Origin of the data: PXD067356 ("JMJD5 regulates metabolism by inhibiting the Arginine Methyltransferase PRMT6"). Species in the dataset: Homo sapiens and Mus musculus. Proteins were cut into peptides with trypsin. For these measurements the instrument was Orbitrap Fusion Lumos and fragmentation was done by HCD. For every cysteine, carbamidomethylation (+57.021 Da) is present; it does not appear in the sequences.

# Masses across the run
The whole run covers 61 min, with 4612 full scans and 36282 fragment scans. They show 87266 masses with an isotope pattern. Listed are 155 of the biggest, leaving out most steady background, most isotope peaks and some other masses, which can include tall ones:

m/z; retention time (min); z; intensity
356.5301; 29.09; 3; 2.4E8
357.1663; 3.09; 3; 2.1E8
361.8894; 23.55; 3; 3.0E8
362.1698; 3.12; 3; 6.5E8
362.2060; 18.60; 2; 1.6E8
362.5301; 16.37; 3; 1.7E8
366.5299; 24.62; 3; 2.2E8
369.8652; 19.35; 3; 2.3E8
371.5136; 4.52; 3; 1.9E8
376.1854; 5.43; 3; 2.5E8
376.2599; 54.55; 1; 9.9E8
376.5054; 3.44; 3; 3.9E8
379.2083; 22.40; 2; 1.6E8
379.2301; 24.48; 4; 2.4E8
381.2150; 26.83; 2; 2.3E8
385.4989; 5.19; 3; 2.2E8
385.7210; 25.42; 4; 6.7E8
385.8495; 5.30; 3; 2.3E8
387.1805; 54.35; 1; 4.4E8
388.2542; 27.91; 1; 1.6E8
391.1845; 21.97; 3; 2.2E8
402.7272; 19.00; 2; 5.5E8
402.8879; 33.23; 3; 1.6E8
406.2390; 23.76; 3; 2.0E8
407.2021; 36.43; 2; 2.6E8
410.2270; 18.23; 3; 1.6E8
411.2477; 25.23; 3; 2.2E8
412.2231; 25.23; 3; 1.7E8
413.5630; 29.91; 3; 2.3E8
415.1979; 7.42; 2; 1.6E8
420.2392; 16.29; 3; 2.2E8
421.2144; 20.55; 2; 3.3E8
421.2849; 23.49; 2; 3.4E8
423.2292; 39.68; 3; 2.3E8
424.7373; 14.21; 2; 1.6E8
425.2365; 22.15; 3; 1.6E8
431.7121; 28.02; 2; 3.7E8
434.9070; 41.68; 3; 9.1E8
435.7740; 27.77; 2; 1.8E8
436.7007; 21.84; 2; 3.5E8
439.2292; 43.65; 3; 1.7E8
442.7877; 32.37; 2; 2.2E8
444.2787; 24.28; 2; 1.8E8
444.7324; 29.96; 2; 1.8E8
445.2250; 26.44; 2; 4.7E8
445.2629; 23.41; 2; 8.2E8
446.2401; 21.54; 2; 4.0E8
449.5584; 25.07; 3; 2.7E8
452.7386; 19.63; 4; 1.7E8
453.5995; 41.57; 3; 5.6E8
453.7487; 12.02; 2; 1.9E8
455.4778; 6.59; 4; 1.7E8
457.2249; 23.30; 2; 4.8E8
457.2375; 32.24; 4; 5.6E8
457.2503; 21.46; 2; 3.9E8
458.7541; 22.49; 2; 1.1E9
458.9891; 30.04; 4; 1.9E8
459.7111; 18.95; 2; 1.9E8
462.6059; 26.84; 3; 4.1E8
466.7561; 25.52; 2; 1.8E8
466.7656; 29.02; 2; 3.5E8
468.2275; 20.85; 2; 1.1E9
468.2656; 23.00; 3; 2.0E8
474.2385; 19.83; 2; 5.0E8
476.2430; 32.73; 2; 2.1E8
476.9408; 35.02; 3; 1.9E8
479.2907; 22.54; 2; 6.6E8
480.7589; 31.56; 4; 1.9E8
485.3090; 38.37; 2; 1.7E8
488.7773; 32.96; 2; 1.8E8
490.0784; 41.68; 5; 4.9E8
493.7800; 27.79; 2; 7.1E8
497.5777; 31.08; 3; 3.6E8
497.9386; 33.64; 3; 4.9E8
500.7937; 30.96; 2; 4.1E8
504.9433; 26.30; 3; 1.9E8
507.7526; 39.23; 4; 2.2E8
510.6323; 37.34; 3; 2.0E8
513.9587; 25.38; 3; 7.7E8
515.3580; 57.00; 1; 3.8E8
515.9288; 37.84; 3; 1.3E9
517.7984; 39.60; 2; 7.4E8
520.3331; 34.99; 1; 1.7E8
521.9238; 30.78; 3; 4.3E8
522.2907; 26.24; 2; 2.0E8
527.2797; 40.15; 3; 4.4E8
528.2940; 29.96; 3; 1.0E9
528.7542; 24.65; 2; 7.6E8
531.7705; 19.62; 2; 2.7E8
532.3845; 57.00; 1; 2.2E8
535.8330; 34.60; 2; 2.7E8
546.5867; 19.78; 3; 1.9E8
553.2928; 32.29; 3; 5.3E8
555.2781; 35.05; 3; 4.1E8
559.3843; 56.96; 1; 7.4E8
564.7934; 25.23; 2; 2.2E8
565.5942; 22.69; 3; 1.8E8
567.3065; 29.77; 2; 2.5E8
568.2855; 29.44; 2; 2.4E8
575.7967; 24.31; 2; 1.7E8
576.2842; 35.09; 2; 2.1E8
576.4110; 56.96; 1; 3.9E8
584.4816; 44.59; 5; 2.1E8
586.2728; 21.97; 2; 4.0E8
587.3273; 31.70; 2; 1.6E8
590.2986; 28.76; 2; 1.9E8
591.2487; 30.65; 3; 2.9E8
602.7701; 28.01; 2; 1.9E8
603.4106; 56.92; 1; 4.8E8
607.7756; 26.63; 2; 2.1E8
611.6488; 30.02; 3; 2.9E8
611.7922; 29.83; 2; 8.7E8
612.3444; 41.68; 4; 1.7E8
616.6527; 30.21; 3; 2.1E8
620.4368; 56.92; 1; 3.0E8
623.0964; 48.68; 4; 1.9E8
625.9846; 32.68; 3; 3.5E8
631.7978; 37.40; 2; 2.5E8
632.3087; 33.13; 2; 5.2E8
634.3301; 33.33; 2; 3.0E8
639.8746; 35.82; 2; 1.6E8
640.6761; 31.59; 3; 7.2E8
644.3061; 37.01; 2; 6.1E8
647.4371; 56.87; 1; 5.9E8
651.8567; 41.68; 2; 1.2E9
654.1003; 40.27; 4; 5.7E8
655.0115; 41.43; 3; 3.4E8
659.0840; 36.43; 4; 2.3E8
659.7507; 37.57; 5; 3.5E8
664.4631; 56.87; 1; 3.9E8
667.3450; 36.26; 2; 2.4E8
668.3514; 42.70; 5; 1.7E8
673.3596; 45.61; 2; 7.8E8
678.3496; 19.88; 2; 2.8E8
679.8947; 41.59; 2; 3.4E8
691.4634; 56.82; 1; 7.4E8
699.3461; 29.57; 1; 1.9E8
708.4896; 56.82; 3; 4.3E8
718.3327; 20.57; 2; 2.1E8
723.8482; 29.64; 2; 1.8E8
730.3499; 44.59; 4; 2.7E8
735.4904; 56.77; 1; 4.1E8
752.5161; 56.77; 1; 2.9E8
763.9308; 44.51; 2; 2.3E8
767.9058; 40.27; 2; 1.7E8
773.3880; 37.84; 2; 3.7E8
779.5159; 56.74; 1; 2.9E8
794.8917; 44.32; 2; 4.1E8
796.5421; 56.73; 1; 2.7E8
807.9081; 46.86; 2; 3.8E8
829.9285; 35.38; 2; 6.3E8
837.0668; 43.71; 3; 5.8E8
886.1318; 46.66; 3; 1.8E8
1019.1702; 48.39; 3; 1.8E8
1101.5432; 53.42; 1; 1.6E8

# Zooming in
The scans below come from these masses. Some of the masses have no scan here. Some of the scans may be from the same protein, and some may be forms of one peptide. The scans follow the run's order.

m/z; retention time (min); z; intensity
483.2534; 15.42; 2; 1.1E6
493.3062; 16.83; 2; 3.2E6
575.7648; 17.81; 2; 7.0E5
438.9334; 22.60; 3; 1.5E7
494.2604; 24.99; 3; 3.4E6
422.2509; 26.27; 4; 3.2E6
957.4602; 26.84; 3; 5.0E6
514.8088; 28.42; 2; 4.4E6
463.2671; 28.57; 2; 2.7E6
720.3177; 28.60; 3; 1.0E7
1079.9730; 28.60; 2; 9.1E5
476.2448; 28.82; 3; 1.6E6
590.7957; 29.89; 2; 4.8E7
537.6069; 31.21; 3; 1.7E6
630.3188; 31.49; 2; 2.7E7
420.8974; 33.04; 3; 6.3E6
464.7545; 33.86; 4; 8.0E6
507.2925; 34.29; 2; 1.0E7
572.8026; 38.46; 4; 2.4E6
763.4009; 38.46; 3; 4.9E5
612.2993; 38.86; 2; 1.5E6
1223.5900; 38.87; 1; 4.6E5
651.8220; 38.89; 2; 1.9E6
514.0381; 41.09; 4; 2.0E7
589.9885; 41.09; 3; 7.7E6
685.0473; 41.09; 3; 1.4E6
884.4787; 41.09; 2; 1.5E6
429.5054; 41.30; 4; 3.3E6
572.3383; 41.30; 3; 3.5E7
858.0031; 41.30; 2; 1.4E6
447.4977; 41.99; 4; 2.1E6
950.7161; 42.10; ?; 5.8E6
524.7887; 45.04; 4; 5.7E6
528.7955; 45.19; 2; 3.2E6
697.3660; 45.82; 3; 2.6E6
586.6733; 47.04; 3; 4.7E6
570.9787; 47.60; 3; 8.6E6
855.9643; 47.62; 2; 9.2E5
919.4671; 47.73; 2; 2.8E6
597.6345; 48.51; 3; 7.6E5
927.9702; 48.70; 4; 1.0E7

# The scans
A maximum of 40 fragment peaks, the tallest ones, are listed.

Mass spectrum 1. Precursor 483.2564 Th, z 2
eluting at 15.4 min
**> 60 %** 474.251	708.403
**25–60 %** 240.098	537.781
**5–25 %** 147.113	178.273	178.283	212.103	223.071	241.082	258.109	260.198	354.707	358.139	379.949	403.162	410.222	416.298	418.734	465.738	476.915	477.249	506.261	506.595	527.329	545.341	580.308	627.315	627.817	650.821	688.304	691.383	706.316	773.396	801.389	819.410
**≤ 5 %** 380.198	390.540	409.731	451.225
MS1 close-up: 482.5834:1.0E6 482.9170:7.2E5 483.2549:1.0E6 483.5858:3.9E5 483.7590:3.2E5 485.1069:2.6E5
Top candidate: EQYERLK (0.99)
Source protein: Cysteine-rich protein 2-binding protein (KAT14, Q9H8E8)
Annotated peaks: y1 147.113 | y2 260.198 | y3 416.298 | y4 545.341 | y5 708.403 | y5++ 354.707 | y6++ 418.734 | b2 258.109 | b5 706.316 | y4-H2O 527.329 | y5-NH3 691.383 | y6-H2O++ 409.731 | y6-NH3++ 410.222 | b2-H2O 240.098 | b2-NH3 241.082 | b3-H2O 403.162 | b5-H2O 688.304 | b6-H2O 801.389 | p-H2O++ 474.251

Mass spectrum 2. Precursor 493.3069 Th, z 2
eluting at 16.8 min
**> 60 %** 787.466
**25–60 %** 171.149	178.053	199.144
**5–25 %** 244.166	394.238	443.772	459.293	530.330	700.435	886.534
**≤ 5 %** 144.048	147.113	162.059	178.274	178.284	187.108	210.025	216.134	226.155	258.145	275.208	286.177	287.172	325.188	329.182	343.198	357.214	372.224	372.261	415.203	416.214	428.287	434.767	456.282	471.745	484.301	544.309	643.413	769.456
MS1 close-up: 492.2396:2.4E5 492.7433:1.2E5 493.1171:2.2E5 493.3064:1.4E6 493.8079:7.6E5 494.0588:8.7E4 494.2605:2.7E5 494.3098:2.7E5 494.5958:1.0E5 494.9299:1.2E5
Top candidate: VVSGIASKPK (0.99)
Source protein: Disks large-associated protein 5 (DLGAP5, Q15398)
Annotated peaks: y1 147.113 | y2 244.166 | y3 372.261 | y4 459.293 | y5 530.330 | y6 643.413 | y7 700.435 | y8 787.466 | y8++ 394.238 | y9 886.534 | y9++ 443.772 | b2 199.144 | b3 286.177 | b4 343.198 | b5 456.282 | y2-H2O 226.155 | y8-H2O 769.456 | y9-H2O++ 434.767 | b4-H2O 325.188 | a2 171.149 | a5 428.287 | p-H2O++ 484.301 | int VS 187.108 | int SK 216.134 | int SGI 258.145 | int ASK 287.172 | int SGIA 329.182 | int VSGI 357.214

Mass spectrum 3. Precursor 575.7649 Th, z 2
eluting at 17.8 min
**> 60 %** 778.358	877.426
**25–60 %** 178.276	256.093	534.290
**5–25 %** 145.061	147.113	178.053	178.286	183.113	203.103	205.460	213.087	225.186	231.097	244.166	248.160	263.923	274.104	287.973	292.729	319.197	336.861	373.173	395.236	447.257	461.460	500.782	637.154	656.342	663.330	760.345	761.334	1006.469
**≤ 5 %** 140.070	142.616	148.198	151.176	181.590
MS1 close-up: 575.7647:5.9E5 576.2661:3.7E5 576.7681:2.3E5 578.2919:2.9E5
Top candidate: [Carbamyl]-TEVDESQATK (0.90)
Source protein: Disks large-associated protein 5 (DLGAP5, Q15398)
Annotated peaks: y1 147.113 | y2 248.160 | y3 319.197 | y4 447.257 | y5 534.290 | y6 663.330 | y7 778.358 | y8 877.426 | y9 1006.469 | b1 145.061 | b2 274.104 | b3 373.173 | y7-H2O 760.345 | y7-NH3 761.334 | b2-H2O 256.093

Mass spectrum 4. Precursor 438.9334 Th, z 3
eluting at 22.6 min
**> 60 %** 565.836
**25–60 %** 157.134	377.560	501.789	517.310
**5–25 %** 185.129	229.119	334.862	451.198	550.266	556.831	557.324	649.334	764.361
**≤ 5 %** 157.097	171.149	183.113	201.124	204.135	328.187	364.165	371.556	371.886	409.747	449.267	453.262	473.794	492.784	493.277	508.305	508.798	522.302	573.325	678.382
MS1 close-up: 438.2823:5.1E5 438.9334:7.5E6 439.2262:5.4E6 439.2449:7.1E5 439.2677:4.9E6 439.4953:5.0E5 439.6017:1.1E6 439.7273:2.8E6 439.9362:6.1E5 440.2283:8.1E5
Top candidate: AIPSSVRITRSK (0.90)
Source protein: Disks large-associated protein 5 (DLGAP5, Q15398)
Annotated peaks: y8++ 473.794 | y9++ 517.310 | y10++ 565.836 | y10+++ 377.560 | b2 185.129 | y9-H2O++ 508.305 | y9-NH3++ 508.798 | y10-H2O++ 556.831 | y10-NH3++ 557.324 | a2 157.134
Probably co-isolated: LDVVSCGK, 2+, precursor 439.23. Ions: y2 204.135 | b2 229.119 | b3 328.187 | y3 364.165 | y4 451.198 | y5 550.266 | y6 649.334 | y7 764.361

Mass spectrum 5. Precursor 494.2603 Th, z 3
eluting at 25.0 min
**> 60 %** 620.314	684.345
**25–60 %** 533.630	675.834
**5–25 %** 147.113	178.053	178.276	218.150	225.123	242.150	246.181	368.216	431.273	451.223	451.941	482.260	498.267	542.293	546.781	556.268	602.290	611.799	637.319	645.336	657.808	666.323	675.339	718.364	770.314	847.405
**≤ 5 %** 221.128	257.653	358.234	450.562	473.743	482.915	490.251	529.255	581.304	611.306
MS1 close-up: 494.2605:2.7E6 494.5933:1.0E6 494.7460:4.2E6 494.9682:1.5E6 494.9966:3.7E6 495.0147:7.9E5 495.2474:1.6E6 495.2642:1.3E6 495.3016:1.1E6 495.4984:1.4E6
Top candidate: IQFERNFDRQK (0.99)
Source protein: U3 small nucleolar RNA-associated protein 4 homolog (UTP4, Q969X6)
Annotated peaks: y1 147.113 | y3 431.273 | y7++ 482.260 | y8++ 546.781 | y9++ 620.314 | y10++ 684.345 | b2 242.150 | y7-NH3++ 473.743 | y9-H2O++ 611.306 | y9-NH3++ 611.799 | y10-H2O++ 675.339 | y10-NH3++ 675.834 | b2-NH3 225.123
Probably co-isolated: KPGQSFQEQVEHYRDK, 4+, precursor 494.75. Ions: b5 498.267 | y4 581.304 | b6 645.336 | y5 718.364 | y6 847.405

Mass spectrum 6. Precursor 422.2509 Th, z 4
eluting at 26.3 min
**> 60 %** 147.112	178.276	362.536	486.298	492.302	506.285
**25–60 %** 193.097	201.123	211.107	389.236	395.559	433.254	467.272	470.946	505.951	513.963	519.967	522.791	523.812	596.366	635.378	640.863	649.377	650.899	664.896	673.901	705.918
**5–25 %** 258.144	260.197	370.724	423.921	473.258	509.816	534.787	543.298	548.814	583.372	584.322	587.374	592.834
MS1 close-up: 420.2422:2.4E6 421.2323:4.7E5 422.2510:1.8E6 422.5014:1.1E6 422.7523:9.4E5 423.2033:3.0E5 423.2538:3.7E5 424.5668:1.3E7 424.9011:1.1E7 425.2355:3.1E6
Top candidate: FISRGRRPDVILEK (0.90)
Source protein: Cysteine-rich protein 2-binding protein (KAT14, Q9H8E8)
Annotated peaks: y1 147.112 | y3 389.236 | b9++ 543.298 | b9+++ 362.536 | b10++ 592.834 | b10+++ 395.559 | b11++ 649.377 | b11+++ 433.254 | b12++ 705.918 | b12+++ 470.946 | b13+++ 513.963 | y2-H2O 258.144 | b9-NH3++ 534.787 | b10-NH3++ 584.322 | b11-NH3++ 640.863

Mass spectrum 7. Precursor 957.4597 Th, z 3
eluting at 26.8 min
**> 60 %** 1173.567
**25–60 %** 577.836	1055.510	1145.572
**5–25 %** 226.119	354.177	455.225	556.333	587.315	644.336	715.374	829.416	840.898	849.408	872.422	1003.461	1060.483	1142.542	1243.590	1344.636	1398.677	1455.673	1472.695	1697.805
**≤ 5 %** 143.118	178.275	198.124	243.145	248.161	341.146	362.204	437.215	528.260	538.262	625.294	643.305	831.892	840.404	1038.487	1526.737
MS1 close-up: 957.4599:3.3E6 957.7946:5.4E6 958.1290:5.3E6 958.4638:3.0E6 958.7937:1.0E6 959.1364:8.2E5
Top candidate: AVSQSRNEMGIPQQTTSPENAGPQNTK (0.99)
Source protein: Disks large-associated protein 5 (DLGAP5, Q15398)
Annotated peaks: y2 248.161 | y3 362.204 | y5 587.315 | y6 644.336 | y7 715.374 | y8 829.416 | y10 1055.510 | y10++ 528.260 | y11 1142.542 | y12 1243.590 | y13 1344.636 | y14 1472.695 | y16 1697.805 | y16++ 849.408 | b8 872.422 | b9 1003.461 | b10 1060.483 | b11 1173.567 | b13 1398.677 | b14 1526.737 | y10-NH3 1038.487 | y14-NH3 1455.673 | y16-H2O++ 840.404 | y16-NH3++ 840.898 | b5-H2O 455.225 | a2 143.118 | a11 1145.572 | int PQ-CO 198.124 | int PQ 226.119 | int PEN 341.146 | int PQQ 354.177 | int PQQTTS 643.305

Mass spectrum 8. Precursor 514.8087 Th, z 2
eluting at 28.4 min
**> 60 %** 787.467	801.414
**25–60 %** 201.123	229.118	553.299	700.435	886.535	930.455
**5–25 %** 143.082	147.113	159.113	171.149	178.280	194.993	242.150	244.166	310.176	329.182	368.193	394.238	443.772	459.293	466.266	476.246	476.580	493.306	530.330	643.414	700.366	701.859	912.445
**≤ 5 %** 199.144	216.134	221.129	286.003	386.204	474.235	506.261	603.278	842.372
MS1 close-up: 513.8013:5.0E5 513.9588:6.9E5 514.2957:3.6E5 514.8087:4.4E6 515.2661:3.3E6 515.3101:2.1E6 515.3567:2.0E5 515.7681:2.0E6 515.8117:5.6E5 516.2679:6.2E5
Compared with scan 2, this peptide measures about 43.00 Da heavier. Shared peaks include scan 2's y4, y5, y6, y7, y8, y8++, y9 and y9++. Shifted by that mass: scan 2's b2 to 242.150, b3 to 329.182, b4 to 386.204.
Top candidate: [Carbamyl]-VVSGIASKPK (0.85); alternatively other (0.15)
Source protein: Disks large-associated protein 5 (DLGAP5, Q15398)
Annotated peaks: y1 147.113 | y2 244.166 | y4 459.293 | y5 530.330 | y6 643.414 | y7 700.435 | y8 787.467 | y8++ 394.238 | y9 886.535 | y9++ 443.772 | b1 143.082 | b2 242.150 | b3 329.182 | b4 386.204 | b4-H2O 368.193 | int SK 216.134

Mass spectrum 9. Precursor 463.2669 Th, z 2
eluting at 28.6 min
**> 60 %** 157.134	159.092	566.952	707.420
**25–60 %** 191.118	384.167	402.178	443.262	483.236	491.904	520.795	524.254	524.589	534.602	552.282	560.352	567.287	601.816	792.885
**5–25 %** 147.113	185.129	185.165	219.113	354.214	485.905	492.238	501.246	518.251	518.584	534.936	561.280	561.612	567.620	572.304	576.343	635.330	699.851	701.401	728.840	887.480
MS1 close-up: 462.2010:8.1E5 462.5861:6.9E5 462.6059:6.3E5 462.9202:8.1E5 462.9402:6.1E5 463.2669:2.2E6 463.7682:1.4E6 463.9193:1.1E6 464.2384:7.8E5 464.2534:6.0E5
Top candidate: AFFSGRLK (0.45); alternatively other (0.55)
Source protein: Peroxisomal multifunctional enzyme type 2 (HSD17B4, P51659), if the peptide is right
Annotated peaks: y1 147.113 | y5 560.352 | y6 707.420 | y6++ 354.214 | b2 219.113 | a2 191.118

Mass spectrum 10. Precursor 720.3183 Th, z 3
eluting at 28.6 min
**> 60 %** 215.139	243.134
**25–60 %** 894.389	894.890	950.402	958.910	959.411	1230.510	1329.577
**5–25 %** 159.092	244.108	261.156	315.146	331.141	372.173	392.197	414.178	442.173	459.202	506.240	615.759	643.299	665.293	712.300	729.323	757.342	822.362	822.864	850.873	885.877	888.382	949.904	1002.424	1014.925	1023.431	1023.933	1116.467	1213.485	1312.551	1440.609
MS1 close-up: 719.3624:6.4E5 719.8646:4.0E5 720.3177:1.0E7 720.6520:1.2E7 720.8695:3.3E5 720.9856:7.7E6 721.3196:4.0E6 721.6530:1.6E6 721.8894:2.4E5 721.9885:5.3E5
Top candidate: LEESGWQVNNNMNHNMNK (0.99)
Source protein: Disks large-associated protein 5 (DLGAP5, Q15398)
Annotated peaks: y2 261.156 | y3 392.197 | y4 506.240 | y5 643.299 | y6 757.342 | y7 888.382 | y8 1002.424 | y9 1116.467 | y10 1230.510 | y10++ 615.759 | y11 1329.577 | y11++ 665.293 | y12++ 729.323 | y13++ 822.362 | y14++ 850.873 | y15++ 894.389 | y16++ 958.910 | y17++ 1023.431 | b2 243.134 | b3 372.173 | b16++ 949.904 | y10-NH3 1213.485 | y11-NH3 1312.551 | y12-NH3 1440.609 | y15-NH3++ 885.877 | y16-NH3++ 950.402 | y17-NH3++ 1014.925 | a2 215.139 | int GW 244.108 | int WQ 315.146 | int SGW 331.141 | int SGWQ 459.202 | immonium W 159.092 | y13++ M+1 822.864 | y15++ M+1 894.890 | y16++ M+1 959.411 | y17++ M+1 1023.933

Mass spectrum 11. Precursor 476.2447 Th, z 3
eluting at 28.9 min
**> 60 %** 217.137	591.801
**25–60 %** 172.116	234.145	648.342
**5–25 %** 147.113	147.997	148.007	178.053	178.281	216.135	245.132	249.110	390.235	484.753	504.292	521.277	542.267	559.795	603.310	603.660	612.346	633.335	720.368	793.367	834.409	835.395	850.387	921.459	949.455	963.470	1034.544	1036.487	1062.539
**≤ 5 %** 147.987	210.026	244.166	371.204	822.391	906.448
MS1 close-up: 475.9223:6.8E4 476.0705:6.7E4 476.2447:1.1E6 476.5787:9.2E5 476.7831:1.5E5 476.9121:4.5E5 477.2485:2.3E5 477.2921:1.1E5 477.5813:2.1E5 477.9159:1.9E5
Top candidate: MIVDRQYMGVSK (0.99)
Source protein: U3 small nucleolar RNA-associated protein 4 homolog (UTP4, Q969X6)
Annotated peaks: y1 147.113 | y2 234.145 | y4 390.235 | y5 521.277 | y8++ 484.753 | y9++ 542.267 | y10++ 591.801 | y11++ 648.342 | b2 245.132 | b7 906.448 | y2-H2O 216.135 | a2 217.137 | int VDR 371.204

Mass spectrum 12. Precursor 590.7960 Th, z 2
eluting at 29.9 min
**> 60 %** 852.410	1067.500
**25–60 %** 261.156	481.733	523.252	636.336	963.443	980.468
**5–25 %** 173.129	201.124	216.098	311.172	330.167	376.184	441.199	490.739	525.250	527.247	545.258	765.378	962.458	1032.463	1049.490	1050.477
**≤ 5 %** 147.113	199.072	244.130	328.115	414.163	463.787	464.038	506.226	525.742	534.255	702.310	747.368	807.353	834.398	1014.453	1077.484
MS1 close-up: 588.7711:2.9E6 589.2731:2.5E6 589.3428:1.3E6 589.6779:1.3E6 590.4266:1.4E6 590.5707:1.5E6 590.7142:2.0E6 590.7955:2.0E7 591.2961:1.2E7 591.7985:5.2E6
Top candidate: ISQSELFDNK (0.99)
Source protein: Disks large-associated protein 5 (DLGAP5, Q15398)
Annotated peaks: y1 147.113 | y2 261.156 | y3 376.184 | y4 523.252 | y5 636.336 | y6 765.378 | y7 852.410 | y8 980.468 | y8++ 490.739 | y9 1067.500 | y9++ 534.255 | b2 201.124 | b5 545.258 | y2-NH3 244.130 | y4-NH3 506.226 | y6-H2O 747.368 | y7-H2O 834.398 | y8-H2O 962.458 | y8-NH3 963.443 | y8-H2O++ 481.733 | y9-H2O 1049.490 | y9-NH3 1050.477 | y9-H2O++ 525.250 | y9-NH3++ 525.742 | b3-H2O 311.172 | b5-H2O 527.247 | a2 173.129 | int SQ 216.098 | int SEL 330.167

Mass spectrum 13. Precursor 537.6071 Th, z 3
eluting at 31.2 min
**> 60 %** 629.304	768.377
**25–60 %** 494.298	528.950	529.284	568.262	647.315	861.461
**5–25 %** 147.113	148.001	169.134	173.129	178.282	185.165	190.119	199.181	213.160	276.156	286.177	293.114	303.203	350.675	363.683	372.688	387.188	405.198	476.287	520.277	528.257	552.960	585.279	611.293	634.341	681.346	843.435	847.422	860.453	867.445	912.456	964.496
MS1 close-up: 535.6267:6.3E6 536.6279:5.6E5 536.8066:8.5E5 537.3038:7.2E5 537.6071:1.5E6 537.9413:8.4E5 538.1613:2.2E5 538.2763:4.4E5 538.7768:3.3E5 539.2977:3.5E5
Top candidate: EPRYTPVSIYEEK (0.99)
Source protein: Cysteine-rich protein 2-binding protein (KAT14, Q9H8E8)
Annotated peaks: y1 147.113 | y2 276.156 | y3 405.198 | y4 568.262 | y5 681.346 | y6 768.377 | y7 867.445 | y8 964.496 | b5 647.315 | b6++ 372.688 | b7 843.435 | y3-H2O 387.188 | b4-H2O 528.257 | b5-H2O 629.304 | b6-H2O++ 363.683 | b8-H2O 912.456 | int YE 293.114

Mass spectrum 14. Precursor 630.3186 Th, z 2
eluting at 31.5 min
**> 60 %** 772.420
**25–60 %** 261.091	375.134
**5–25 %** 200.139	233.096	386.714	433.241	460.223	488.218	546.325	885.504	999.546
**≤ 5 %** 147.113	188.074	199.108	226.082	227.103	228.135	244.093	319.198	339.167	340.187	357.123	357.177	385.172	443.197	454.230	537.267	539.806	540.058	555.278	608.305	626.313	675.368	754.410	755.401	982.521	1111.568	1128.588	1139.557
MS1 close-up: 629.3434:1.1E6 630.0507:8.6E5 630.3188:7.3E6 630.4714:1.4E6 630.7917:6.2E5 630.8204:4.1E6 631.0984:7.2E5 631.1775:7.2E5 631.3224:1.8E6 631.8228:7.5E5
Top candidate: MENLPEINTAK (0.99)
Source protein: Disks large-associated protein 5 (DLGAP5, Q15398)
Annotated peaks: y1 147.113 | y3 319.198 | y4 433.241 | y5 546.325 | y6 675.368 | y7 772.420 | y7++ 386.714 | y8 885.504 | y9 999.546 | y10 1128.588 | b2 261.091 | b3 375.134 | b4 488.218 | y2-H2O 200.139 | y7-H2O 754.410 | y7-NH3 755.401 | y9-NH3 982.521 | y10-NH3 1111.568 | b3-H2O 357.123 | a2 233.096 | a4 460.223 | int PE-CO 199.108 | int EN-H2O 226.082 | int PE 227.103 | int NL 228.135 | int EN 244.093 | int ENL-H2O 339.167 | int LPE 340.187 | int ENL 357.177 | int ENLP 454.230 | int PEINT 555.278 | int PEINTA 626.313

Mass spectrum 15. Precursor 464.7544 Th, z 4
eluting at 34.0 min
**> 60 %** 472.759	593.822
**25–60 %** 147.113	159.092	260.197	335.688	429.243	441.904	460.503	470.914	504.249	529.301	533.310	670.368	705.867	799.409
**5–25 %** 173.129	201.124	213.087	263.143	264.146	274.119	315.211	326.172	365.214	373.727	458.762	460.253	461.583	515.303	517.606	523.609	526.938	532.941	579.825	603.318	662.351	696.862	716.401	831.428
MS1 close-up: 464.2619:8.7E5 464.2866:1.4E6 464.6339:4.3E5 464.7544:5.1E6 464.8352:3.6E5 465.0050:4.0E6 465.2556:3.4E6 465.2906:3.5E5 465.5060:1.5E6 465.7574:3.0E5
Top candidate: RRMTIAQSLEHSWIK (0.99)
Source protein: Death-associated protein kinase 3 (DAPK3, O43293)
Annotated peaks: y1 147.113 | y2 260.197 | y4 533.310 | y5 670.368 | y5++ 335.688 | y6 799.409 | b6++ 365.214 | b7++ 429.243 | b8++ 472.759 | b9++ 529.301 | b10++ 593.822 | b11++ 662.351 | b11+++ 441.904 | b12++ 705.867 | b12+++ 470.914 | b13+++ 532.941 | y4-H2O 515.303 | b4-H2O++ 264.146 | b12-H2O++ 696.862 | p-H2O++++ 460.253 | p-NH3++++ 460.503 | int SL-CO 173.129 | int SL 201.124 | int SW 274.119 | immonium W 159.092

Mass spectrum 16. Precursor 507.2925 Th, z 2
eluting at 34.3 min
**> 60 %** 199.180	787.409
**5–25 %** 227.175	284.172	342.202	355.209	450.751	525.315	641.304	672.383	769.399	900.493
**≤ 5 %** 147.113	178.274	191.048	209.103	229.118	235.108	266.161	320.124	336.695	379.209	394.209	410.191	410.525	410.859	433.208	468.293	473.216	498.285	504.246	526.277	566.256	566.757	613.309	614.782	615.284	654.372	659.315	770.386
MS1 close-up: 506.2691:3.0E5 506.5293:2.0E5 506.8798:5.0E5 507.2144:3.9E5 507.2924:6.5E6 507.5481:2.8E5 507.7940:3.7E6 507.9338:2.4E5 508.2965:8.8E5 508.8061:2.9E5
Top candidate: LIDFGIAHK (0.95)
Source protein: Death-associated protein kinase 3 (DAPK3, O43293) (or a close relative)
Annotated peaks: y1 147.113 | y2 284.172 | y3 355.209 | y4 468.293 | y5 525.315 | y6 672.383 | y6++ 336.695 | y7 787.409 | y7++ 394.209 | y8 900.493 | y8++ 450.751 | b2 227.175 | b3 342.202 | y2-H2O 266.161 | y7-H2O 769.399 | y7-NH3 770.386 | a2 199.180 | p-H2O++ 498.285 | int AH 209.103 | int ID 229.118 | int DFG 320.124 | int GIAH 379.209 | int IDFG 433.208

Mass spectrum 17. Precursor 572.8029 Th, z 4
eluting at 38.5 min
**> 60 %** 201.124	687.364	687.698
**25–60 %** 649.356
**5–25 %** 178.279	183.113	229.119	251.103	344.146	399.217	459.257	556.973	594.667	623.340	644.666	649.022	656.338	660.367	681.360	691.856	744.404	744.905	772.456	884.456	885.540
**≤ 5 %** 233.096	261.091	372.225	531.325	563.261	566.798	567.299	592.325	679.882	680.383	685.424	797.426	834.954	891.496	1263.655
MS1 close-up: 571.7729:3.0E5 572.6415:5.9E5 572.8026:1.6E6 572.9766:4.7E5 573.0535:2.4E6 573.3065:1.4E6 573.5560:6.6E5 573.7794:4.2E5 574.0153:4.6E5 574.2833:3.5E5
Top candidate: DLDYLTIRDVSLSHEVREK (0.99)
Source protein: 5-taurinomethyluridine-[tRNA] synthase subunit MTO1, mitochondrial (MTO1, Q9Y2Z2)
Annotated peaks: y4 531.325 | y5 660.367 | y6 797.426 | y6++ 399.217 | y7 884.456 | y10++ 592.325 | y14++ 834.954 | y14+++ 556.973 | y15++ 891.496 | y15+++ 594.667 | y16+++ 649.022 | y17+++ 687.364 | b2 229.119 | b3 344.146 | a2 201.124 | y16+++ M+1 649.356 | y17+++ M+1 687.698
Probably co-isolated: EMISLLSPQK, 2+, precursor 573.31. Ions: b2 261.091 | y3 372.225 | y4 459.257 | y6 685.424 | y7 772.456 | y8 885.540

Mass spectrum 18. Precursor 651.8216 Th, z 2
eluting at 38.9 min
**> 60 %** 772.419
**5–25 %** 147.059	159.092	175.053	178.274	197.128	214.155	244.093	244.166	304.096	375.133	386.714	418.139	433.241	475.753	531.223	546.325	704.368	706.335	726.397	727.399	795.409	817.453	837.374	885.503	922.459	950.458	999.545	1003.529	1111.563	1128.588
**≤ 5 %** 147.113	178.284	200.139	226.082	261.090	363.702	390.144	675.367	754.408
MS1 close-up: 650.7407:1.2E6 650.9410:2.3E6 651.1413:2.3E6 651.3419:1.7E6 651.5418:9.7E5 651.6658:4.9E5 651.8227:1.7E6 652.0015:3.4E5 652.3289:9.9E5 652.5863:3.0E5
Compared with scan 14, the neutral mass is about 43.01 Da heavier. The peaks in common include scan 14's y4, y5, y6, y7, y7++, y8, y9 and y10. Moved by the same mass: scan 14's b2 to 304.096, b3 to 418.139, b4 to 531.223.
Top candidate: [Carbamyl]-MENLPEINTAK (0.90)
Source protein: Disks large-associated protein 5 (DLGAP5, Q15398)
Annotated peaks: y1 147.113 | y4 433.241 | y5 546.325 | y6 675.367 | y7 772.419 | y7++ 386.714 | y8 885.503 | y9 999.545 | y10 1128.588 | b1 175.053 | b2 304.096 | b3 418.139 | b4 531.223 | y2-H2O 200.139 | y7-H2O 754.408 | y10-NH3 1111.563 | a1 147.059 | a3 390.144 | int EN-H2O 226.082 | int EN 244.093

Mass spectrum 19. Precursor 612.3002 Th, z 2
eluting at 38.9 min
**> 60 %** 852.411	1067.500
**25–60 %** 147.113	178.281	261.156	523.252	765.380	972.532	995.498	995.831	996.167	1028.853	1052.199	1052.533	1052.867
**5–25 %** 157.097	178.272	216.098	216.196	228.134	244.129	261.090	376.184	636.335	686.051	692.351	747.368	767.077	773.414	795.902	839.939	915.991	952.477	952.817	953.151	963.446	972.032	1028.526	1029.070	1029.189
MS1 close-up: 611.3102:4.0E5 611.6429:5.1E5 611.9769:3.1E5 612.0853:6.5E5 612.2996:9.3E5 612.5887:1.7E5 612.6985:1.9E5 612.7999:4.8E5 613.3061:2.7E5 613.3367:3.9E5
Against scan 12, the neutral mass is about 43.01 Da heavier. Shared peaks include scan 12's y1, y2, y3, y4, y5, y6, y7 and y9. Shifted by that mass: that scan's b2 to 244.129.
Top candidate: [Carbamyl]-ISQSELFDNK (0.90)
Source protein: Disks large-associated protein 5 (DLGAP5, Q15398)
Annotated peaks: y1 147.113 | y2 261.156 | y3 376.184 | y4 523.252 | y5 636.335 | y6 765.380 | y7 852.411 | y9 1067.500 | b1 157.097 | b2 244.129 | b8 963.446 | y6-H2O 747.368

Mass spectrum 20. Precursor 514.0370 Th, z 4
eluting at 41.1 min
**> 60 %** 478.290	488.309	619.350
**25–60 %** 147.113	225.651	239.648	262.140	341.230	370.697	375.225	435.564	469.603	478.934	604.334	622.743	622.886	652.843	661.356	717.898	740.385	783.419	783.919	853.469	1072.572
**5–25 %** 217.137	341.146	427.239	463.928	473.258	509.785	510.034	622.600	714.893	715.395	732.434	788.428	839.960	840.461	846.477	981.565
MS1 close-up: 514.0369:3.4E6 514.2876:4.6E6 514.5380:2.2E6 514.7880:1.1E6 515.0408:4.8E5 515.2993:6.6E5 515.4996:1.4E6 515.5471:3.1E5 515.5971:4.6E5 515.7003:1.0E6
Top candidate: RIAHFDLKPENIMLLDK (0.99)
Source protein: Death-associated protein kinase 3 (DAPK3, O43293)
Annotated peaks: y1 147.113 | y2 262.140 | y3 375.225 | y4 488.309 | y5 619.350 | y6 732.434 | y7 846.477 | y9 1072.572 | y12++ 714.893 | y13++ 788.428 | b3 341.230 | b4 478.290 | b4++ 239.648 | b6 740.385 | b6++ 370.697 | b7 853.469 | b7++ 427.239 | b8 981.565 | b10++ 604.334 | b11++ 661.356 | b12++ 717.898 | b12+++ 478.934 | b13++ 783.419 | b14++ 839.960 | b11-NH3++ 652.843 | p-NH3++++ 509.785 | int PEN 341.146 | p-NH3++++ M+1 510.034 | y12++ M+1 715.395 | b13++ M+1 783.919 | b14++ M+1 840.461

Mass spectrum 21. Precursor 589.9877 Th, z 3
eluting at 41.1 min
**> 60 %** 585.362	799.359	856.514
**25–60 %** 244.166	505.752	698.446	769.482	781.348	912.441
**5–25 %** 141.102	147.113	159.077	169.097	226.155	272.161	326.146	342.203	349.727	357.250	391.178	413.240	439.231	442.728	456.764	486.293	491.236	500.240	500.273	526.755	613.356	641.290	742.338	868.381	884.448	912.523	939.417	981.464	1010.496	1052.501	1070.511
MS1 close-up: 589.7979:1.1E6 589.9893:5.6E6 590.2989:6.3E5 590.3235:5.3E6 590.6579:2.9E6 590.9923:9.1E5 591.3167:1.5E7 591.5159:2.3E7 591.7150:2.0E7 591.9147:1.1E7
Top candidate: TSHLSDTGISALVEIPK (0.99)
Source protein: WD repeat-containing protein 41 (WDR41, Q9HAD4)
Annotated peaks: y1 147.113 | y2 244.166 | y3 357.250 | y4 486.293 | y5 585.362 | y6 698.446 | y6++ 349.727 | y7 769.482 | y8 856.514 | b3 326.146 | b4 439.231 | b6 641.290 | b7 742.338 | b8 799.359 | b9 912.441 | b10++ 500.240 | b11 1070.511 | y2-H2O 226.155 | b8-H2O 781.348 | b8-H2O++ 391.178 | b10-H2O 981.464 | b10-H2O++ 491.236 | b11-H2O 1052.501 | b11-H2O++ 526.755 | a9 884.448 | int TG 159.077 | int TGI 272.161 | int LVE 342.203 | int ALVE 413.240

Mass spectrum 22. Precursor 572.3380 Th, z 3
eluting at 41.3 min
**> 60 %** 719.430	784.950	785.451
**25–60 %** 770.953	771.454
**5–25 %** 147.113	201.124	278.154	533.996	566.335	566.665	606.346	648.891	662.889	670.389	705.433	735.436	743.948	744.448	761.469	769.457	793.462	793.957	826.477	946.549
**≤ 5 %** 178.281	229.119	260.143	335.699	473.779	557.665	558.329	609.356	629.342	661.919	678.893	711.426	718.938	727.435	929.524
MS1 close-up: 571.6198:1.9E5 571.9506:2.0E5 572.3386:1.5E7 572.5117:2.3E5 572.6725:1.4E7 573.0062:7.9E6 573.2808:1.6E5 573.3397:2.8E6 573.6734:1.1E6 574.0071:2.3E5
Top candidate: DLIRTAVGQTRLLMK (0.99)
Source protein: Disks large-associated protein 5 (DLGAP5, Q15398)
Annotated peaks: y1 147.113 | y2 278.154 | y6 761.469 | y8 946.549 | y8++ 473.779 | y11++ 609.356 | y13++ 743.948 | y14+++ 533.996 | b2 229.119 | b6 670.389 | b6++ 335.699 | b7 769.457 | b8 826.477 | b11++ 606.346 | b12++ 662.889 | b13++ 719.430 | b14++ 784.950 | y2-H2O 260.143 | y6-NH3 744.448 | y8-NH3 929.524 | y12-NH3++ 678.893 | y13-NH3++ 735.436 | a2 201.124 | p-H2O+++ 566.335 | p-NH3+++ 566.665 | b14++ M+1 785.451

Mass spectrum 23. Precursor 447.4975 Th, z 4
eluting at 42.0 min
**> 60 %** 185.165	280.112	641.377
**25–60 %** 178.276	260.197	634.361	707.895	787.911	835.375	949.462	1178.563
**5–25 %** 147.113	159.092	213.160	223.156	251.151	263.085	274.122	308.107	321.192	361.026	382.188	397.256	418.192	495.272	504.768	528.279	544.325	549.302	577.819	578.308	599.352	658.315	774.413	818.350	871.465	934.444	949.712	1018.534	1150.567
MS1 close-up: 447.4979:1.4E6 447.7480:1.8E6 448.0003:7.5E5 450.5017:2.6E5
Top candidate: VICFIEREVPFHLK (0.99)
Source protein: Protocadherin-9 (PCDH9, Q9HC56)
Annotated peaks: y1 147.113 | y2 260.197 | y3 397.256 | y4 544.325 | y5 641.377 | y5++ 321.192 | y9++ 577.819 | y10++ 634.361 | y11++ 707.895 | y12++ 787.911 | b2 213.160 | a2 185.165 | int HL-CO 223.156 | int HL 251.151 | int IC 274.122 | int CF-CO 280.112 | int CF 308.107 | int PFH 382.188 | int PFHL 495.272 | int IERE 528.279

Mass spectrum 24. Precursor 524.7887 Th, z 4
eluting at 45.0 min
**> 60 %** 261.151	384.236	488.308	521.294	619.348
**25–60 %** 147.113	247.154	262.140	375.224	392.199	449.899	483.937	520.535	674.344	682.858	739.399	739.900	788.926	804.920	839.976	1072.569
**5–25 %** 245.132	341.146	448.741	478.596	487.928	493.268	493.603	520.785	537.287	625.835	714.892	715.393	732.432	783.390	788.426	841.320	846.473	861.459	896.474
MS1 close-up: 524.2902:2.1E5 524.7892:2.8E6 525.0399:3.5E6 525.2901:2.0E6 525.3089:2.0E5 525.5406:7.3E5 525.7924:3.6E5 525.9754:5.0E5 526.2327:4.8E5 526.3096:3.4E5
Against scan 20, the neutral mass is about 43.01 Da heavier. The peaks in common include that scan's y3, y4, y5, y6, y7, y9, y12++ and y13++. Shifted by that mass, divided by the ion's charge: that scan's b3 to 384.236, b4 to 521.294, b4++ to 261.151, b6 to 783.390, b6++ to 392.199.
Top candidate: [Carbamyl]-RIAHFDLKPENIMLLDK (0.80); alternatively other (0.20)
Source protein: Death-associated protein kinase 3 (DAPK3, O43293), if the peptide is right
Annotated peaks: y1 147.113 | y2 262.140 | y3 375.224 | y4 488.308 | y5 619.348 | y6 732.432 | y7 846.473 | y9 1072.569 | y12++ 714.892 | y13++ 788.426 | b3 384.236 | b4 521.294 | b4++ 261.151 | b6 783.390 | b6++ 392.199 | b7 896.474 | b7++ 448.741 | b10++ 625.835 | b11++ 682.858 | b12++ 739.399 | b12+++ 493.268 | b13++ 804.920 | b14++ 861.459 | b11-NH3++ 674.344 | p-NH3++++ 520.535 | int IM 245.132 | int PEN 341.146 | b12+++ M+1 493.603 | p-NH3++++ M+1 520.785 | y12++ M+1 715.393 | b12++ M+1 739.900 | y13++ M+1 788.926

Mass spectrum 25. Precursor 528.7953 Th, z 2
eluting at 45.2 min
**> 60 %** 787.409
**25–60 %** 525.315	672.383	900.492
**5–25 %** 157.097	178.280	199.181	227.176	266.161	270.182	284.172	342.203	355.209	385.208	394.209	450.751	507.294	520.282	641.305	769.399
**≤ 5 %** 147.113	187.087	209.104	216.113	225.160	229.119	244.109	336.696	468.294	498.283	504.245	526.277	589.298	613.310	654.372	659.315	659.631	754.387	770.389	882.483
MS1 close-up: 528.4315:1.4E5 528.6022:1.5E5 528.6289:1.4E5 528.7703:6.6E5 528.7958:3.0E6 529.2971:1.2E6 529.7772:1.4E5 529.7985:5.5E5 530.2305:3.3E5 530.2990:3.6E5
Compared with scan 16, the neutral mass is about 43.01 Da heavier. The peaks in common include scan 16's y4, y5, y6, y6++, y7, y7++, y8 and y8++. Shifted by that mass: that scan's b2 to 270.182, b3 to 385.208.
Top candidate: [Carbamyl]-LIDFGIAHK (0.80); alternatively [Carbamyl]-IIDFGLAHK (0.10)
These differ only by I and L, which have the same mass.
Source protein: Death-associated protein kinase 3 (DAPK3, O43293) (or a close relative)
Annotated peaks under the best match: y1 147.113 | y2 284.172 | y3 355.209 | y4 468.294 | y5 525.315 | y6 672.383 | y6++ 336.696 | y7 787.409 | y7++ 394.209 | y8 900.492 | y8++ 450.751 | b1 157.097 | b2 270.182 | b3 385.208 | b5 589.298 | y2-H2O 266.161 | y7-H2O 769.399 | y7-NH3 770.389 | y8-H2O 882.483 | p-NH3++ 520.282 | int AH 209.104 | int ID 229.119

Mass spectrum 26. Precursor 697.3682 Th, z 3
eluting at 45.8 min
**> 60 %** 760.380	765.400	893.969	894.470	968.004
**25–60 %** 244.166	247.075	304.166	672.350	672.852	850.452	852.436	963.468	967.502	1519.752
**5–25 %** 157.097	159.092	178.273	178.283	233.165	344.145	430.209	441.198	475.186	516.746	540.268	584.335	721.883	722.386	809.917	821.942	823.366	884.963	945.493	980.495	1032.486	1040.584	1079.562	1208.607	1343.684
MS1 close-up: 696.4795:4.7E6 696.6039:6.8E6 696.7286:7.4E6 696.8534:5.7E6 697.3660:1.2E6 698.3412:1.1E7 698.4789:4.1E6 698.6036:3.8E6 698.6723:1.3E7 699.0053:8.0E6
Top candidate: [Carbamyl]-LFSGLSVSSEGPSQRLGTPK (0.30); alternatively other (0.70)
Source protein: Disks large-associated protein 5 (DLGAP5, Q15398), if the peptide is right
Annotated peaks: y2 244.166 | y10 1040.584 | y13 1343.684 | y13++ 672.350 | y14++ 721.883 | y15++ 765.400 | y16++ 821.942 | y17++ 850.452 | y18++ 893.969 | y19++ 967.502 | b1 157.097 | b2 304.166 | y18-H2O++ 884.963 | b4-H2O 430.209 | y13++ M+1 672.852 | y14++ M+1 722.386 | y18++ M+1 894.470 | y19++ M+1 968.004

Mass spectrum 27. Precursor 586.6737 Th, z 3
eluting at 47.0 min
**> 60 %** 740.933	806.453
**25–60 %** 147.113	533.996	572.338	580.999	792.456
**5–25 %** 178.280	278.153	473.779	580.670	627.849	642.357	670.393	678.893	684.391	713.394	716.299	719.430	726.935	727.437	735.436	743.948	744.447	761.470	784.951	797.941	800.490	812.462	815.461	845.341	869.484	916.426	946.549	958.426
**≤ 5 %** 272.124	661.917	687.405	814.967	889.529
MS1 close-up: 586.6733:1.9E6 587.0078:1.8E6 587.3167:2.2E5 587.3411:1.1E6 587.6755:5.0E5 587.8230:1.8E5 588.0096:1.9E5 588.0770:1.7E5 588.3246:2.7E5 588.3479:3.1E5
Compared with scan 22, the neutral mass is about 43.01 Da heavier. The peaks in common include scan 22's y1, y2, y6, y8, y8++, y13++ and y14+++. Shifted by that mass, divided by the ion's charge: that scan's b2 to 272.124, b6 to 713.394, b7 to 812.462, b8 to 869.484, b11++ to 627.849.
Top candidate: [Carbamyl]-DLIRTAVGQTRLLMK (0.85); alternatively other (0.15)
Source protein: Disks large-associated protein 5 (DLGAP5, Q15398)
Annotated peaks: y1 147.113 | y2 278.153 | y6 761.470 | y7 889.529 | y8 946.549 | y8++ 473.779 | y12++ 687.405 | y13++ 743.948 | y14++ 800.490 | y14+++ 533.996 | b2 272.124 | b5 642.357 | b6 713.394 | b7 812.462 | b8 869.484 | b11++ 627.849 | b12++ 684.391 | b13++ 740.933 | b14++ 806.453 | y6-NH3 744.447 | y12-NH3++ 678.893 | y13-NH3++ 735.436 | b14-NH3++ 797.941 | p-H2O+++ 580.670 | p-NH3+++ 580.999

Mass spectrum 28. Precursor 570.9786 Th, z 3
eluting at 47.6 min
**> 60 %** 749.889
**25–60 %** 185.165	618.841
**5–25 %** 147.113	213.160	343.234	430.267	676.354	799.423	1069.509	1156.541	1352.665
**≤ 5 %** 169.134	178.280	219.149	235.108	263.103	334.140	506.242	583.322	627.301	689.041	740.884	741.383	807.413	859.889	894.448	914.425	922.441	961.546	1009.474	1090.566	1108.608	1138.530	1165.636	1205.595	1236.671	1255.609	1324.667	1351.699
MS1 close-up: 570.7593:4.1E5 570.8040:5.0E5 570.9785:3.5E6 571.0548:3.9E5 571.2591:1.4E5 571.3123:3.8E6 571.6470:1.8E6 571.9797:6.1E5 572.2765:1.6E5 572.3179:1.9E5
Top candidate: IVFDAGFFRVESPVK (0.99)
Source protein: Disks large-associated protein 5 (DLGAP5, Q15398)
Annotated peaks: y1 147.113 | y3 343.234 | y4 430.267 | y8 961.546 | y9 1108.608 | y10 1165.636 | y10++ 583.322 | y11 1236.671 | y11++ 618.841 | y12 1351.699 | y12++ 676.354 | y13++ 749.889 | y14++ 799.423 | b2 213.160 | y13-H2O++ 740.884 | a2 185.165 | int FD-CO 235.108 | int FD 263.103 | int FDA 334.140 | y13-H2O++ M+1 741.383

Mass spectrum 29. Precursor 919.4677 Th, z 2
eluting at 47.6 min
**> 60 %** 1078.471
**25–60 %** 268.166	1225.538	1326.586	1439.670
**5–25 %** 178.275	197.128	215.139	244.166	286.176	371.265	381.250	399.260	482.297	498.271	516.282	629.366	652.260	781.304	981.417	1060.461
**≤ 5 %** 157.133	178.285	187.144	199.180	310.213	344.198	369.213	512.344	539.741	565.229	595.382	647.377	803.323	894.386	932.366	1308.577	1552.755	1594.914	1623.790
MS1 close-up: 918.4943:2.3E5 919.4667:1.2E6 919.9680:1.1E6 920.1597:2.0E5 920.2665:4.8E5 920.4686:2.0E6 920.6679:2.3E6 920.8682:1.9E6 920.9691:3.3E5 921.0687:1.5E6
Top candidate: ITAIITFPSLESCEEK (0.99)
Source protein: WD repeat-containing protein 41 (WDR41, Q9HAD4)
Annotated peaks: y4 565.229 | y5 652.260 | y6 781.304 | y7 894.386 | y8 981.417 | y9 1078.471 | y9++ 539.741 | y10 1225.538 | y11 1326.586 | y12 1439.670 | y13 1552.755 | y14 1623.790 | b2 215.139 | b3 286.176 | b4 399.260 | b5 512.344 | y9-H2O 1060.461 | y11-H2O 1308.577 | b2-H2O 197.128 | b3-H2O 268.166 | b4-H2O 381.250 | b6-H2O 595.382 | a2 187.144 | a4 371.265

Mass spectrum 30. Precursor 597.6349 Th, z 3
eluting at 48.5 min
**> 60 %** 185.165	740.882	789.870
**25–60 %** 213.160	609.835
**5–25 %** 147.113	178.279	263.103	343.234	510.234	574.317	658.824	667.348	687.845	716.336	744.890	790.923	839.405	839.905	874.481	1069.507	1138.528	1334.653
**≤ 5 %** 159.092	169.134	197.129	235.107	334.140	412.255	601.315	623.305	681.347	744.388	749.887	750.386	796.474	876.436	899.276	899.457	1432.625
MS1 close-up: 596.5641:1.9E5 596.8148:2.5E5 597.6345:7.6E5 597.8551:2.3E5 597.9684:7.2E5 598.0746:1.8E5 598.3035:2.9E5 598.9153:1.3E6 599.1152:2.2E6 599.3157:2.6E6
Against scan 28, the neutral mass is about 79.97 Da heavier. The peaks in common include scan 28's b2, y1 and y3. Shifted by that mass, divided by the ion's charge: scan 28's y4 to 510.234, y10++ to 623.305, y11++ to 658.824, y12++ to 716.336, y13++ to 789.870.
Top candidate: IVFDAGFFRVES[Phospho]PVK (0.99)
Source protein: Disks large-associated protein 5 (DLGAP5, Q15398)
Annotated peaks: y1 147.113 | y3 343.234 | y4 510.234 | y10++ 623.305 | y11++ 658.824 | y12++ 716.336 | y13++ 789.870 | y14++ 839.405 | b2 213.160 | b7 750.386 | y4-H3PO4 412.255 | y7-H3PO4 796.474 | y7-H2O 876.436 | y10-H3PO4++ 574.317 | y11-H3PO4++ 609.835 | y12-H3PO4++ 667.348 | y13-H3PO4++ 740.882 | a2 185.165 | int PV-CO 169.134 | int PV 197.129 | int FD-CO 235.107 | int FD 263.103 | int FDA 334.140 | y14++ M+1 839.905

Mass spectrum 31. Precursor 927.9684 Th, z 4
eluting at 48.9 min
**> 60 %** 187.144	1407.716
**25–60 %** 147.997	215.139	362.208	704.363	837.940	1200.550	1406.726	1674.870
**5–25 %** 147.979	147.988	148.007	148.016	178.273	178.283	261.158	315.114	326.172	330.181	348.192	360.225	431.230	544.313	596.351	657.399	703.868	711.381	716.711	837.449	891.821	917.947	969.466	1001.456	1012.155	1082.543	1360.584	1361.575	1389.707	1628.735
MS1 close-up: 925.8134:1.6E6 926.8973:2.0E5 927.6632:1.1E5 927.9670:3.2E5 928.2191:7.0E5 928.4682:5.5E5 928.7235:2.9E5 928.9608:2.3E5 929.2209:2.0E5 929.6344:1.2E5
Top candidate: TLFLSIPESRSSIEDAQCPGLPDLIEEN[Deamidated]HVVNK (0.90)
Source protein: Disks large-associated protein 5 (DLGAP5, Q15398)
Annotated peaks: y2 261.158 | y3 360.225 | y5 596.351 | y6 711.381 | y8 969.466 | y9 1082.543 | y12 1407.716 | y12++ 704.363 | y15 1674.870 | y15++ 837.940 | y16++ 917.947 | y27+++ 1012.155 | b2 215.139 | b3 362.208 | y12-H2O 1389.707 | b5-H2O 544.313 | b6-H2O 657.399 | a2 187.144 | int CPG 315.114 | int LPD 326.172 | int FLS-H2O 330.181 | int FLS 348.192

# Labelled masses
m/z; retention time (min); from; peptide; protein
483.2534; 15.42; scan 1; EQYERLK; KAT14
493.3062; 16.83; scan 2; VVSGIASKPK; DLGAP5
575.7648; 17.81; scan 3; [Carbamyl]-TEVDESQATK; DLGAP5
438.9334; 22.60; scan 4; AIPSSVRITRSK; DLGAP5
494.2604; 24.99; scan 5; IQFERNFDRQK; UTP4
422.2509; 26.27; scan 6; FISRGRRPDVILEK; KAT14
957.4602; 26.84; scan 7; AVSQSRNEMGIPQQTTSPENAGPQNTK; DLGAP5
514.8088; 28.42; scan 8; [Carbamyl]-VVSGIASKPK; DLGAP5
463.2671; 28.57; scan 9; AFFSGRLK (only a guess); HSD17B4, if the peptide is right
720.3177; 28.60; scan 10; LEESGWQVNNNMNHNMNK; DLGAP5
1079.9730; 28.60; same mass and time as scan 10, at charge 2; LEESGWQVNNNMNHNMNK; DLGAP5
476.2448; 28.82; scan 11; MIVDRQYMGVSK; UTP4
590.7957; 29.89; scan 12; ISQSELFDNK; DLGAP5
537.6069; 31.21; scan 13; EPRYTPVSIYEEK; KAT14
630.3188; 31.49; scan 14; MENLPEINTAK; DLGAP5
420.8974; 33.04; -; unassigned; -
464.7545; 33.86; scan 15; RRMTIAQSLEHSWIK; DAPK3
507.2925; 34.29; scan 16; LIDFGIAHK; DAPK3 (or a close relative)
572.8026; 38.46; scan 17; DLDYLTIRDVSLSHEVREK; MTO1
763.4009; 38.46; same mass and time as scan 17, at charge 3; DLDYLTIRDVSLSHEVREK; MTO1
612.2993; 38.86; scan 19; [Carbamyl]-ISQSELFDNK; DLGAP5
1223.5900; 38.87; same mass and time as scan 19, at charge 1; [Carbamyl]-ISQSELFDNK; DLGAP5
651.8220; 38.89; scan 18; [Carbamyl]-MENLPEINTAK; DLGAP5
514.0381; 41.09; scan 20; RIAHFDLKPENIMLLDK; DAPK3
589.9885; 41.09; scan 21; TSHLSDTGISALVEIPK; WDR41
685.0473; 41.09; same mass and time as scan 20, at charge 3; RIAHFDLKPENIMLLDK; DAPK3
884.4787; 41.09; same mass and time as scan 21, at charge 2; TSHLSDTGISALVEIPK; WDR41
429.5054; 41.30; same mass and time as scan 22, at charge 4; DLIRTAVGQTRLLMK; DLGAP5
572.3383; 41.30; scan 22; DLIRTAVGQTRLLMK; DLGAP5
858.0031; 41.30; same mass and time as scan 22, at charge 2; DLIRTAVGQTRLLMK; DLGAP5
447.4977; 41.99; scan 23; VICFIEREVPFHLK; PCDH9
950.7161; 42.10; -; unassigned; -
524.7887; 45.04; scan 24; [Carbamyl]-RIAHFDLKPENIMLLDK (uncertain); DAPK3, if the peptide is right
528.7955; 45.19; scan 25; [Carbamyl]-LIDFGIAHK (I or L uncertain); DAPK3 (or a close relative)
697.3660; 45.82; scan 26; [Carbamyl]-LFSGLSVSSEGPSQRLGTPK (only a guess); DLGAP5, if the peptide is right
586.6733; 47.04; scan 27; [Carbamyl]-DLIRTAVGQTRLLMK; DLGAP5
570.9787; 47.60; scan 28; IVFDAGFFRVESPVK; DLGAP5
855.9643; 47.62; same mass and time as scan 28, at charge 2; IVFDAGFFRVESPVK; DLGAP5
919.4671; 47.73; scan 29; ITAIITFPSLESCEEK; WDR41
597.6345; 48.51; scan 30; IVFDAGFFRVES[Phospho]PVK; DLGAP5
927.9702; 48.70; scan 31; TLFLSIPESRSSIEDAQCPGLPDLIEEN[Deamidated]HVVNK; DLGAP5

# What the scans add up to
- Scans 1, 6 and 13: 3 peptides of Cysteine-rich protein 2-binding protein (KAT14, Q9H8E8). These scans cover residues 115-121, 293-306 and 457-469 of its 782 residues.
- Scans 2, 3, 4, 7, 8, 10, 12, 14, 18, 19, 22, 27, 28, 30 and 31: 10 peptides of Disks large-associated protein 5 (DLGAP5, Q15398). These scans cover residues 145-156, 290-300, 348-357, 465-479, 530-547, 554-563, 607-621, 646-672, 679-711 and 786-795 of its 846 residues. Scan 26 may belong here too.
- Scans 5 and 11: 2 peptides of U3 small nucleolar RNA-associated protein 4 homolog (UTP4, Q969X6). These scans cover residues 135-145 and 182-193 of its 686 residues.
- Scans 15, 16, 20 and 25: 3 peptides of Death-associated protein kinase 3 (DAPK3, O43293). These scans cover residues 134-150, 159-167 and 262-276 of its 454 residues. 1 of the peptides could also come from a close relative. Scan 24 may belong here too.
- Scans 21 and 29: 2 peptides of WD repeat-containing protein 41 (WDR41, Q9HAD4). These scans cover residues 87-102 and 168-184 of its 459 residues.